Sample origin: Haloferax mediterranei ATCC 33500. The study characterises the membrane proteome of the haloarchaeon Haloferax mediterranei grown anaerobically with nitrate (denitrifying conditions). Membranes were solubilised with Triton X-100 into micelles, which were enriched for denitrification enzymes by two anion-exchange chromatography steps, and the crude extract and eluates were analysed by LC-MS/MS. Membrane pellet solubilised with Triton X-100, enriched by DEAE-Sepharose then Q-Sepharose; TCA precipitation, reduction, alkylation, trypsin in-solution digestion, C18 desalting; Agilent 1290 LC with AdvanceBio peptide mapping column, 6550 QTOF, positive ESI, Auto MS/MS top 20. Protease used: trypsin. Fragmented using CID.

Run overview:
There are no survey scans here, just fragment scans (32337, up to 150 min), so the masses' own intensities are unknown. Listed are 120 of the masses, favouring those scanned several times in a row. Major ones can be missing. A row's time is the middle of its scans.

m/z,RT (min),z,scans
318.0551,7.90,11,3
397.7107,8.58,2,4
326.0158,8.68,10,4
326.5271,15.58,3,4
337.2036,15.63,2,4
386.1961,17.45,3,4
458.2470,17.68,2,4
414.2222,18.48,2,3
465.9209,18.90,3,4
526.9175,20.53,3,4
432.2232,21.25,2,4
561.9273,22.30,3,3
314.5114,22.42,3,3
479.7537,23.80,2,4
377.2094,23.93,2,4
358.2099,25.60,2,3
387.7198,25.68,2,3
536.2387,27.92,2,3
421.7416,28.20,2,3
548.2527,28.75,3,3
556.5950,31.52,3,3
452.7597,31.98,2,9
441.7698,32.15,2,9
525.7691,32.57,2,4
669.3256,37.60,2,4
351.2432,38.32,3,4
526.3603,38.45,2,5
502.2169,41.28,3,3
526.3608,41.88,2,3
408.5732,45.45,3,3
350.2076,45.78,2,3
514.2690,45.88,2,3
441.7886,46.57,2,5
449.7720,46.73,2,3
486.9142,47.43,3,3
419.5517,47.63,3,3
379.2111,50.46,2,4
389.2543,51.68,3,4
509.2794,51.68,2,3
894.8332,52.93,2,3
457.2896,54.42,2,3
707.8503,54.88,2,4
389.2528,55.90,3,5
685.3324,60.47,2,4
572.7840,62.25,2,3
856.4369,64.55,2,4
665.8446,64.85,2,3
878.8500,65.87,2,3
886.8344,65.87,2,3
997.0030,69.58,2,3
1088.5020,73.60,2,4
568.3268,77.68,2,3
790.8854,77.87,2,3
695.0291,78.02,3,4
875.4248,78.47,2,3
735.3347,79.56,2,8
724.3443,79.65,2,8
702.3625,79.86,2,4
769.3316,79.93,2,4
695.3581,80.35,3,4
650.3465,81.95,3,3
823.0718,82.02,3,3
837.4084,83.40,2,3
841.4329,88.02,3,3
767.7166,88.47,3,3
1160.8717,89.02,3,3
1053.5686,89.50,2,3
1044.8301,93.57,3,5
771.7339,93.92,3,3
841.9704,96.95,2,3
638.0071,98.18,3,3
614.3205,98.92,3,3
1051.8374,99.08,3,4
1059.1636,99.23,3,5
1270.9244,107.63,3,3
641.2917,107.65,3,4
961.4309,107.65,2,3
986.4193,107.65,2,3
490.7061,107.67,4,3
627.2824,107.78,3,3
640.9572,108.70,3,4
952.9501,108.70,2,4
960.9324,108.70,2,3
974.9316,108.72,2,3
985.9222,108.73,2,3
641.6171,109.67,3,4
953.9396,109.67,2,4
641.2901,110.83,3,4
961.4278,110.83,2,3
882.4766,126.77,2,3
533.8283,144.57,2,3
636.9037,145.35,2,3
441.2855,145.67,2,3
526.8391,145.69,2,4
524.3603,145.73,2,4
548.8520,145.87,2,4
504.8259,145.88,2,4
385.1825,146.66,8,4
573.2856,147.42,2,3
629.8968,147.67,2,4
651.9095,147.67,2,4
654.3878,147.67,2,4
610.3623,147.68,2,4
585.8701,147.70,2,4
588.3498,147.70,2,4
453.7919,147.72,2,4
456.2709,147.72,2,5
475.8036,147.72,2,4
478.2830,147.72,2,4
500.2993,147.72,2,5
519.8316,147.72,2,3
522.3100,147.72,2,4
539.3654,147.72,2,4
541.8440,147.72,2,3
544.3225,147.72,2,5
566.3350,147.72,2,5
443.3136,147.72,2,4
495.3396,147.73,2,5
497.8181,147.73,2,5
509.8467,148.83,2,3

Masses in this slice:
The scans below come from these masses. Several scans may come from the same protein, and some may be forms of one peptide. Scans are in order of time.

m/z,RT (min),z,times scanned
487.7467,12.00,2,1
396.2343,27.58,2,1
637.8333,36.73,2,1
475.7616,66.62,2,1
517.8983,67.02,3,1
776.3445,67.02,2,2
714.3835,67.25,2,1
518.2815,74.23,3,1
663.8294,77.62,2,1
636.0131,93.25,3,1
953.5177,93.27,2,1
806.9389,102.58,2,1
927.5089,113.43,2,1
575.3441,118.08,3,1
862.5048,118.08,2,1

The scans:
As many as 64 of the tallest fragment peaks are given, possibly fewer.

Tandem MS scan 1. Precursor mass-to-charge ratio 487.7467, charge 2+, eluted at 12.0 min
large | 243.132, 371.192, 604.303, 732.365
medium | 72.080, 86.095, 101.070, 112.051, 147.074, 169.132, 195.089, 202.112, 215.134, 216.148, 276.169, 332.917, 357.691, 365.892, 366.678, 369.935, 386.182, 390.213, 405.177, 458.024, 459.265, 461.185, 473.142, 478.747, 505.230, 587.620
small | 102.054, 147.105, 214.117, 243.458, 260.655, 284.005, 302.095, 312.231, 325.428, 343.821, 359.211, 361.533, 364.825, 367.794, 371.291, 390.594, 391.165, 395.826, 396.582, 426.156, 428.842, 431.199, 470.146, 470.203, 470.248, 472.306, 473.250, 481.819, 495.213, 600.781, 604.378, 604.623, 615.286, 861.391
Ion assignments: {"276.169": "y2+ +TR", "390.213": "y3+ +N", "505.230": "y4+ +D", "604.303": "y5+ +V", "732.365": "y6+ +Q", "861.391": "y7+ +E", "431.199": "y7++", "243.132": "b2+ +IE", "371.192": "b3+ +Q", "478.747": "parent-H2O++", "72.080": "V immonium", "86.095": "L/I immonium", "101.070": "Q immonium", "102.054": "E immonium"}
Candidate peptides: {"IEQVDNTR": 0.99}
Protein: CBS domain-containing protein (HFX_0255, I3R186)

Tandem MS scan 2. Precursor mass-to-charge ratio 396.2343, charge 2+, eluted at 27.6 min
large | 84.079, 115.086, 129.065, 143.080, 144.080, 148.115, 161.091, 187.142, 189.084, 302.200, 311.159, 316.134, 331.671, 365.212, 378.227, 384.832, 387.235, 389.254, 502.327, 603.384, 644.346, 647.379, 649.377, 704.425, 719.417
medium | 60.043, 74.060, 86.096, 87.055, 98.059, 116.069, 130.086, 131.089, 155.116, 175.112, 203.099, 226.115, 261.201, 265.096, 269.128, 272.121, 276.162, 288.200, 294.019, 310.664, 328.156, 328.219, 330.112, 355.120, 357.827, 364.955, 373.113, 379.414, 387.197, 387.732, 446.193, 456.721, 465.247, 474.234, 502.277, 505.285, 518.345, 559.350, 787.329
Ion assignments: {"276.162": "y2+ +TR", "389.254": "y3+ +L", "502.327": "y4+ +L", "603.384": "y5+ +T", "302.200": "y5++", "704.425": "y6+ +T", "189.084": "b2+ +ST", "272.121": "b3-H2O+", "60.043": "a1+", "161.091": "a2+", "387.235": "parent-H2O++", "328.219": "internal TLL", "74.060": "T immonium", "86.096": "L/I immonium"}
Candidate peptides: {"STTLLTR": 0.98}
Protein: Mechanosensitive ion channel (mscS, I3R3Z0)

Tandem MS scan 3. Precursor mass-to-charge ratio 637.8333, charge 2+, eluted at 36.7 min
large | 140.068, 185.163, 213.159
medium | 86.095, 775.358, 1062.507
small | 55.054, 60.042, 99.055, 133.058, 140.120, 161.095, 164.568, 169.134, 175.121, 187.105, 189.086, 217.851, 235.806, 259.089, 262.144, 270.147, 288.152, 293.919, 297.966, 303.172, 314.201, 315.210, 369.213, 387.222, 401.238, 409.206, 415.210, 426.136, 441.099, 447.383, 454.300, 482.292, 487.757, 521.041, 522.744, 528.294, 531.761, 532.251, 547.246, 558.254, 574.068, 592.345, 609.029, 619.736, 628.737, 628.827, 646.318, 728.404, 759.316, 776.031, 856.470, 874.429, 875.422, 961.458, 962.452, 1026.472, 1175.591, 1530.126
Ion assignments: {"175.121": "y1+ +R", "303.172": "y2+ +Q", "547.246": "y4+ +DE", "646.318": "y5+ +V", "775.358": "y6+ +E", "874.429": "y7+ +V", "961.458": "y8+ +S", "1062.507": "y9+ +T", "531.761": "y9++", "1175.591": "y10+ +I", "213.159": "b2+ +VI", "314.201": "b3+ +T", "401.238": "b4+ +S", "522.744": "y9-H2O++", "482.292": "b5-H2O+", "185.163": "a2+", "628.827": "parent-H2O++", "189.086": "internal TS", "86.095": "L/I immonium"}
Candidate peptides: {"VITSVEVDEQR": 0.99}
Protein: Dehydrogenase (BM92_18190, M0J8A7)

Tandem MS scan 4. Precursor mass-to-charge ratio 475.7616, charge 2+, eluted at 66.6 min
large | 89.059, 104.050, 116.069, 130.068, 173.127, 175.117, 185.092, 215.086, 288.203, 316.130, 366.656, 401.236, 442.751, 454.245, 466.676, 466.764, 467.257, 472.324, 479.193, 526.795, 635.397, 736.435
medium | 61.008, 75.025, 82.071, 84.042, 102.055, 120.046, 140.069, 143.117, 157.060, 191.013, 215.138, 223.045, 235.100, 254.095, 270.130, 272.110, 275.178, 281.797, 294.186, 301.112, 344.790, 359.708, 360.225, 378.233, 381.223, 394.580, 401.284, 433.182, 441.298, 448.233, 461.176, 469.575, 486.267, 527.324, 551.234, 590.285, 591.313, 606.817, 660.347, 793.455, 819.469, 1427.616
Ion assignments: {"175.117": "y1+ +R", "288.203": "y2+ +L", "401.284": "y3+ +L", "472.324": "y4+ +A", "635.397": "y5+ +Y", "736.435": "y6+ +T", "793.455": "y7+ +G", "215.086": "b2+ +(+26.02)-MG", "316.130": "b3+ +T", "479.193": "b4+ +Y", "130.068": "a1+", "466.764": "parent-H2O++"}
Candidate peptides: {"(+26.02)-MGTYALLR": 0.85}
Protein: NADH dehydrogenase, subunit M (Ubiquinone) (nuoM, I3R393)

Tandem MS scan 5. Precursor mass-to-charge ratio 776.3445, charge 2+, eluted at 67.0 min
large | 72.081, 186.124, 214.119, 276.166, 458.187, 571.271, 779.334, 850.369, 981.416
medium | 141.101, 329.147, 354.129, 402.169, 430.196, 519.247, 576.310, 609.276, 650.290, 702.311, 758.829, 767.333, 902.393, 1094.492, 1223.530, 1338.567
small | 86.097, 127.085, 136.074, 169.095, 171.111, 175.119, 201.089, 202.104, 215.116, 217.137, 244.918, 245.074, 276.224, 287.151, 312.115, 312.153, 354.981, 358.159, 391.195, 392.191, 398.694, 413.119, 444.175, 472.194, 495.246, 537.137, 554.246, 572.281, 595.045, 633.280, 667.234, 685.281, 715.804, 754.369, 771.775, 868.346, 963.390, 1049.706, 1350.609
Ion assignments: {"175.119": "y1+ +R", "276.166": "y2+ +T", "391.195": "y3+ +D", "519.247": "y4+ +Q", "650.290": "y5+ +M", "779.334": "y6+ +E", "850.369": "y7+ +A", "981.416": "y8+ +M", "1094.492": "y9+ +L", "1223.530": "y10+ +E", "1338.567": "y11+ +D", "214.119": "b2+ +NV", "329.147": "b3+ +D", "458.187": "b4+ +E", "571.271": "b5+ +L", "702.311": "b6+ +M", "902.393": "b8+ +AE", "963.390": "y8-H2O+", "312.115": "b3-NH3+", "554.246": "b5-NH3+", "685.281": "b6-NH3+", "186.124": "a2+", "430.196": "a4+", "767.333": "parent-H2O++", "245.074": "internal DE", "358.159": "internal DEL", "72.081": "V immonium", "86.097": "L/I immonium"}
Candidate peptides: {"NVDELMAEMQDTR": 0.99}
Protein: CBS domain-containing protein (HFX_0255, I3R186)

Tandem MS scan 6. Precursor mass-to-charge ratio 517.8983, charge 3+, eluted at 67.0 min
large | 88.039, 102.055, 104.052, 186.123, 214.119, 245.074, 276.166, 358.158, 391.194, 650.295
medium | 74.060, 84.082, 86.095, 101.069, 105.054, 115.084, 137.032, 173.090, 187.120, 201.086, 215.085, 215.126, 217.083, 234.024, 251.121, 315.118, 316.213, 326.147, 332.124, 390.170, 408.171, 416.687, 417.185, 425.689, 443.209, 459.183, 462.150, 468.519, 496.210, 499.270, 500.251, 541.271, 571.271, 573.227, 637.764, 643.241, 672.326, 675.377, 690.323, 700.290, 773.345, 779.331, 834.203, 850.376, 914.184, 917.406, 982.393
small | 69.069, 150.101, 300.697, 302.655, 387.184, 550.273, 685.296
The same neutral mass as scan 5, at another charge and at about the same time. The peaks in common include scan 5's b2+, b5+, y2+, y3+, y5+, y6+ and y7+.
Ion assignments: {"276.166": "y2+ +TR", "391.194": "y3+ +D", "650.295": "y5+ +MQ", "779.331": "y6+ +E", "390.170": "y6++", "850.376": "y7+ +A", "425.689": "y7++", "214.119": "b2+ +NV", "571.271": "b5+ +DEL", "773.345": "b7+ +MA", "251.121": "y4-H2O++", "416.687": "y7-H2O++", "417.185": "y7-NH3++", "685.296": "b6-NH3+", "186.123": "a2+", "358.158": "internal DEL", "74.060": "T immonium", "86.095": "L/I immonium", "88.039": "D immonium", "102.055": "E immonium", "104.052": "M immonium"}
Candidate peptides: {"NVDELMAEMQDTR": 0.99}
Protein: CBS domain-containing protein (HFX_0255, I3R186)

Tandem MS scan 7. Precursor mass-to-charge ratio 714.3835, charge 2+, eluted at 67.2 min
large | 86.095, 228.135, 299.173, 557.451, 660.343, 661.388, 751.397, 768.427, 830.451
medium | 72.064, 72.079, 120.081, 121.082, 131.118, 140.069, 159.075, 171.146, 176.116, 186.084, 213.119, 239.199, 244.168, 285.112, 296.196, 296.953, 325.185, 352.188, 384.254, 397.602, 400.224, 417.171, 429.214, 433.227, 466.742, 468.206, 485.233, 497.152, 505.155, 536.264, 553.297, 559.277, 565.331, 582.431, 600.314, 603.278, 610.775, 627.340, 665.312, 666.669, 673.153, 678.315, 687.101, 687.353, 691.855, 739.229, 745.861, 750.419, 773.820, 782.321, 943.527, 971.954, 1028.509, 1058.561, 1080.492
Ion assignments: {"400.224": "y3+ +PQR", "660.343": "y5+ +PY", "830.451": "y7+ +GI", "943.527": "y8+ +I", "1058.561": "y9+ +D", "228.135": "b2+ +LN", "299.173": "b3+ +A", "485.233": "b5+ +AD", "768.427": "b8+ +IGI", "468.206": "b5-NH3+", "750.419": "b8-H2O+", "751.397": "b8-NH3+", "86.095": "L/I immonium"}
Candidate peptides: {"LNAADIGIPYPQR": 0.99}
Protein: Mechanosensitive ion channel (mscS, I3R3Z0)

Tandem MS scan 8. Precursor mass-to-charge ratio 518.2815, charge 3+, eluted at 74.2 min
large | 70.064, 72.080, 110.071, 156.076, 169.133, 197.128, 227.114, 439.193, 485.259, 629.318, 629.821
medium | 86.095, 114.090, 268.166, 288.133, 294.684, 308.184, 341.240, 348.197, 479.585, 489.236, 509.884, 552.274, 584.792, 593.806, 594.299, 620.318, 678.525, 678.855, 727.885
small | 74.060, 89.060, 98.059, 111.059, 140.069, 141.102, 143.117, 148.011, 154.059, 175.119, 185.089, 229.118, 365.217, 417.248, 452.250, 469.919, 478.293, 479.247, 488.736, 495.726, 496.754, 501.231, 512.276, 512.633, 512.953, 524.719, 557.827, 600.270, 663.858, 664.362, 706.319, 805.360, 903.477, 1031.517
Ion assignments: {"156.076": "y1+ +H", "227.114": "y2+ +A", "439.193": "y4+ +PD", "552.274": "y5+ +L", "488.736": "y8++ +HTW", "593.806": "y10++ +PL", "629.318": "y11++ +A", "678.855": "y12++ +V", "485.259": "y13+++ +P", "197.128": "b2+ +VP", "557.827": "b10++", "663.858": "b12++ +PD", "584.792": "y10-H2O++", "620.318": "y11-H2O++", "169.133": "a2+", "512.276": "parent-H2O+++", "268.166": "internal PVA", "288.133": "internal TW", "365.217": "internal PVAP", "70.064": "P immonium", "72.080": "V immonium", "74.060": "T immonium", "86.095": "L/I immonium", "110.071": "H immonium", "629.821": "y11++ M+1", "664.362": "b12++ M+1"}
Candidate peptides: {"VPVAPLHTWLPDAH": 0.99}
Protein: NADH dehydrogenase, subunit M (Ubiquinone) (nuoM, I3R393)

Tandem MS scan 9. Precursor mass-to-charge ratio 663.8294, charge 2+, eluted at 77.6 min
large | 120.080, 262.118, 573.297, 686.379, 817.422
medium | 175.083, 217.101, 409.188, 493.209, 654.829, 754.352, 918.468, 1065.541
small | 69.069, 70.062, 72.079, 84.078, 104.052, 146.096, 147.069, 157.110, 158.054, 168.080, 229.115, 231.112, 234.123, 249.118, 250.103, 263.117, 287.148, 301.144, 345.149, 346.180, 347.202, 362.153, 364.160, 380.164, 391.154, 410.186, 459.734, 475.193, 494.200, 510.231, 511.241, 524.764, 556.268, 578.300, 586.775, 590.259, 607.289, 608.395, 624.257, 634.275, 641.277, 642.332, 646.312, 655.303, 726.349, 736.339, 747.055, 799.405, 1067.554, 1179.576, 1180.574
Ion assignments: {"347.202": "y3+ +TAR", "573.297": "y5+ +PE", "287.148": "y5++", "686.379": "y6+ +L", "817.422": "y7+ +M", "918.468": "y8+ +T", "459.734": "y8++", "1065.541": "y9+ +F", "1179.576": "y10+ +N", "262.118": "b2+ +FN", "409.188": "b3+ +F", "510.231": "b4+ +T", "641.277": "b5+ +M", "754.352": "b6+ +L", "556.268": "y5-NH3+", "799.405": "y7-H2O+", "524.764": "y9-NH3++", "493.209": "b4-NH3+", "624.257": "b5-NH3+", "736.339": "b6-H2O+", "234.123": "a2+", "654.829": "parent-H2O++", "346.180": "internal TML", "362.153": "internal FTM-H2O", "380.164": "internal FTM", "104.052": "M immonium", "120.080": "F immonium", "1180.574": "y10+ M+1"}
Candidate peptides: {"FNFTMLPETAR": 0.99}
Protein: NADH dehydrogenase, subunit M (Ubiquinone) (nuoM, I3R393)

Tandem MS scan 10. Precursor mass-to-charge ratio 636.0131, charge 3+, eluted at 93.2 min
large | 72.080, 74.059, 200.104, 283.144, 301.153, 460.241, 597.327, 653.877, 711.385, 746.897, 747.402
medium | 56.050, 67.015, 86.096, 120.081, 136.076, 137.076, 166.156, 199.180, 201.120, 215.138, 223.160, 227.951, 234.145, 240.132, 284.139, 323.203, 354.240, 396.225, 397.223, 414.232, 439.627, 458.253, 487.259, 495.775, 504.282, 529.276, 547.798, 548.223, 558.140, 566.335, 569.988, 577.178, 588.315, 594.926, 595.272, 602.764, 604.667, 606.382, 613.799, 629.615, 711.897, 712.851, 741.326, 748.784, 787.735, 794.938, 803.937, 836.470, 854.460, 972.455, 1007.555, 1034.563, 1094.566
Ion assignments: {"234.145": "y2+ +SK", "460.241": "y4+ +PE", "1007.555": "y9+", "504.282": "y9++", "1094.566": "y10+ +S", "547.798": "y10++", "597.327": "y11++ +V", "653.877": "y12++ +I", "711.385": "y13++ +D", "746.897": "y14++ +A", "200.104": "b2+ +(+43.01)-GV", "301.153": "b3+ +T", "414.232": "b4+ +I", "495.775": "y9-NH3++", "588.315": "y11-H2O++", "794.938": "y15-NH3++", "283.144": "b3-H2O+", "396.225": "b4-H2O+", "215.138": "internal TI", "72.080": "V immonium", "86.096": "L/I immonium", "747.402": "y14++ M+1"}
Candidate peptides: {"(+43.01)-GVTIADIVSPTLHVPESK": 0.85}
Protein: CBS domain-containing protein (HFX_0255, I3R186)

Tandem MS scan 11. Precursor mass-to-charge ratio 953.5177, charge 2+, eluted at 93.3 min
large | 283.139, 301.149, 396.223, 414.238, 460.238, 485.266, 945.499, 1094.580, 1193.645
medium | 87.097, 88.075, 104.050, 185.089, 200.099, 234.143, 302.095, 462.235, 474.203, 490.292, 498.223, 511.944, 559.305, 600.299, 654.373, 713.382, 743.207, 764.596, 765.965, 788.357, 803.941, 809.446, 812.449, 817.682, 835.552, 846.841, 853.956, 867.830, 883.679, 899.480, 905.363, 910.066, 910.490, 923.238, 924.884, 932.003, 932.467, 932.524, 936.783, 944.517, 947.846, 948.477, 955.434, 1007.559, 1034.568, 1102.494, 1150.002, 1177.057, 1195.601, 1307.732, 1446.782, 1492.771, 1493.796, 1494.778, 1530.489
Same neutral mass as scan 10, at another charge and at about the same time. Recurring here: scan 10's b2+, b3+, b4+, y2+, y4+, y9+ and y10+.
Ion assignments: {"234.143": "y2+ +SK", "460.238": "y4+ +PE", "559.305": "y5+ +V", "809.446": "y7+ +LH", "910.490": "y8+ +T", "1007.559": "y9+ +P", "1094.580": "y10+ +S", "1193.645": "y11+ +V", "1492.771": "y14+ +ADI", "853.956": "y16++ +TI", "200.099": "b2+ +(+43.01)-GV", "301.149": "b3+ +T", "414.238": "b4+ +I", "485.266": "b5+ +A", "600.299": "b6+ +D", "713.382": "b7+ +I", "812.449": "b8+ +V", "899.480": "b9+ +S", "1446.782": "b14+", "283.139": "b3-H2O+", "396.223": "b4-H2O+", "944.517": "parent-H2O++", "185.089": "internal SP"}
Candidate peptides: {"(+43.01)-GVTIADIVSPTLHVPESK": 0.90}
Protein: CBS domain-containing protein (HFX_0255, I3R186)

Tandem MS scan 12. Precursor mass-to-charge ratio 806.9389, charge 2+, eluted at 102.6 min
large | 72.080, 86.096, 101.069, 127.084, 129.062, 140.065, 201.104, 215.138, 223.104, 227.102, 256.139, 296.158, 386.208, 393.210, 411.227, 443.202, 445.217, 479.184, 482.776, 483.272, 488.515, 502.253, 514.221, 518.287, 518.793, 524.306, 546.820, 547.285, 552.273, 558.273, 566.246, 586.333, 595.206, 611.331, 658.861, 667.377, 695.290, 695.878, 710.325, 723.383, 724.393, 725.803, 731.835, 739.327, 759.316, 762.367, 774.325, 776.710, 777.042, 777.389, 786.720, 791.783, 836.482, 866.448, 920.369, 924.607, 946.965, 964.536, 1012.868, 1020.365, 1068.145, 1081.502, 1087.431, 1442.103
Ion assignments: {"223.104": "y2+ +GF", "393.210": "y4+ +LG", "777.389": "y8+", "524.306": "b5+", "836.482": "b8+ +QAL", "964.536": "b9+ +Q", "86.096": "L/I immonium"}
Candidate peptides: {"LPEIAQALQAGQLGGF": 0.70}
Protein: NADH dehydrogenase, subunit M (Ubiquinone) (nuoM, I3R393), if the peptide is right

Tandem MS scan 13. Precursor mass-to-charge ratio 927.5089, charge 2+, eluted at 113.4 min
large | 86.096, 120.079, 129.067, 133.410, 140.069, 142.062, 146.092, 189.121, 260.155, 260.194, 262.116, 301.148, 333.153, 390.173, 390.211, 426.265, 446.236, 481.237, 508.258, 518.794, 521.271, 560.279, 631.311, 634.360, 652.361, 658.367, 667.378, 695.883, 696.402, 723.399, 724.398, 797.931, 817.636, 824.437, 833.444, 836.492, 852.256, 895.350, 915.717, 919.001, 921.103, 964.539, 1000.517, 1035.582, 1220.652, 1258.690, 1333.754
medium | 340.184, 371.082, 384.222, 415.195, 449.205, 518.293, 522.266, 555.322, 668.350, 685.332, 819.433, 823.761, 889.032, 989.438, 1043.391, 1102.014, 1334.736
Ion assignments: {"189.121": "y2+ +GL", "260.155": "y3+ +A", "521.271": "y6+ +GGF", "634.360": "y7+ +L", "819.433": "y9+ +GQ", "340.184": "b3+ +LPE", "652.361": "b6+ +IAQ", "723.399": "b7+ +A", "836.492": "b8+ +L", "964.539": "b9+ +Q", "1035.582": "b10+ +A", "1220.652": "b12+ +GQ", "1333.754": "b13+ +L", "919.001": "parent-NH3++", "262.116": "internal GGF", "333.153": "internal GGFA", "384.222": "internal IAQA", "86.096": "L/I immonium", "120.079": "F immonium"}
Candidate peptides: {"LPEIAQALQAGQLGGFAGL": 0.99}
Protein: NADH dehydrogenase, subunit M (Ubiquinone) (nuoM, I3R393)

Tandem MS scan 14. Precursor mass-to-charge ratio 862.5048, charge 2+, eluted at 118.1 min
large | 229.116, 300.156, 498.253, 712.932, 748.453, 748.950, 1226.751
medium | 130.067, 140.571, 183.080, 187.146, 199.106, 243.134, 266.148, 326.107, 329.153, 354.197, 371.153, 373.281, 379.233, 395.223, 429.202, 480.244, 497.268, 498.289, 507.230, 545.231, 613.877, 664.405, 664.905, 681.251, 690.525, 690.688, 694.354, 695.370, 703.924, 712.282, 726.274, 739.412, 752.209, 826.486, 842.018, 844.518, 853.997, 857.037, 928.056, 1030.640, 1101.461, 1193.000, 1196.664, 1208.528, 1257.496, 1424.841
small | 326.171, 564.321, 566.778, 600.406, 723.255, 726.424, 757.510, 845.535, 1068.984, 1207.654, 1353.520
Ion assignments: {"373.281": "y3+ +LLK", "600.406": "y6+ +AGV", "844.518": "y8+ +ML", "1030.640": "y10+ +SV", "1226.751": "y12+ +PV", "613.877": "y12++", "664.405": "y13++ +T", "1424.841": "y14+ +P", "712.932": "y14++", "748.453": "y15++ +A", "229.116": "b2+ +VE", "300.156": "b3+ +A", "498.253": "b5+ +PT", "703.924": "y14-H2O++", "480.244": "b5-H2O+", "853.997": "parent-NH3++", "199.106": "internal PT", "664.905": "y13++ M+1", "748.950": "y15++ M+1"}
Candidate peptides: {"VEAPTPVSVMLAGVLLK": 0.99}
Protein: NADH dehydrogenase, subunit M (Ubiquinone) (nuoM, I3R393)

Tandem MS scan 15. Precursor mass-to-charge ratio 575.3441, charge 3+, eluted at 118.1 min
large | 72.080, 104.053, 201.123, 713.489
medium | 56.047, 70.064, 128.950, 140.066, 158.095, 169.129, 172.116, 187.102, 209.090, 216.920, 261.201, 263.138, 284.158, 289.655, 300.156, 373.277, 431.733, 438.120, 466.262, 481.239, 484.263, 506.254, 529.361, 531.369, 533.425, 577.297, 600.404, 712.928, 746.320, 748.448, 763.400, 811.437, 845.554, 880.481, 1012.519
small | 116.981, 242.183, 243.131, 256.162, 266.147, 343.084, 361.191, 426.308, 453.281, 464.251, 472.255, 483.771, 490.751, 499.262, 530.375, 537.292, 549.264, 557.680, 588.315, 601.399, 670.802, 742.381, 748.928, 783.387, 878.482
Same neutral mass as scan 14, at another charge and at about the same time. The peaks in common include that scan's b3+, y3+, y6+, y14++ and y15++.
Ion assignments: {"373.277": "y3+ +LLK", "529.361": "y5+ +GV", "600.404": "y6+ +A", "713.489": "y7+ +L", "712.928": "y14++", "748.448": "y15++ +A", "300.156": "b3+ +VEA", "880.481": "b9+", "242.183": "y2-H2O+", "577.297": "b6-H2O+", "763.400": "b8-H2O+", "201.123": "a2+", "266.147": "internal PVS-H2O", "284.158": "internal PVS", "70.064": "P immonium", "72.080": "V immonium", "104.053": "M immonium"}
Candidate peptides: {"VEAPTPVSVMLAGVLLK": 0.70}
Protein: NADH dehydrogenase, subunit M (Ubiquinone) (nuoM, I3R393), if the peptide is right

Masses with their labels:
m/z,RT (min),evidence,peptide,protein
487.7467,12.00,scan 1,IEQVDNTR,CBS domain-containing protein (I3R186)
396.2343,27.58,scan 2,STTLLTR,mscS
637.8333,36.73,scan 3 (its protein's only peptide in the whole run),VITSVEVDEQR,Dehydrogenase (M0J8A7) (rests on one peptide)
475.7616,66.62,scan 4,(+26.02)-MGTYALLR,nuoM
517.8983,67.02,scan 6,NVDELMAEMQDTR,CBS domain-containing protein (I3R186)
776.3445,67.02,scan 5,NVDELMAEMQDTR,CBS domain-containing protein (I3R186)
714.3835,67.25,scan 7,LNAADIGIPYPQR,mscS
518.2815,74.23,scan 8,VPVAPLHTWLPDAH,nuoM
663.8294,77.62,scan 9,FNFTMLPETAR,nuoM
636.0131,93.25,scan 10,(+43.01)-GVTIADIVSPTLHVPESK,CBS domain-containing protein (I3R186)
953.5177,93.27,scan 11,(+43.01)-GVTIADIVSPTLHVPESK,CBS domain-containing protein (I3R186)
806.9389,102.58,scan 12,LPEIAQALQAGQLGGF (uncertain),"nuoM, if the peptide is right"
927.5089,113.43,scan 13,LPEIAQALQAGQLGGFAGL,nuoM
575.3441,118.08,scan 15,VEAPTPVSVMLAGVLLK (uncertain),"nuoM, if the peptide is right"
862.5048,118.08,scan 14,VEAPTPVSVMLAGVLLK,nuoM

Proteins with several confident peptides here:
- Scans 1, 5, 6, 10 and 11: 3 peptides of CBS domain-containing protein (HFX_0255, I3R186). These scans cover residues 294-324 and 426-433 of its 465 residues.
- Scans 2 and 7: 2 peptides of Mechanosensitive ion channel (mscS, I3R3Z0). These scans cover residues 220-226 and 331-343 of its 396 residues.
- Scans 4, 8, 9, 13 and 14: 5 peptides of NADH dehydrogenase, subunit M (Ubiquinone) (nuoM, I3R393). These scans cover residues 198-216 and 237-286 of its 509 residues. Scans 12 and 15 may belong here too.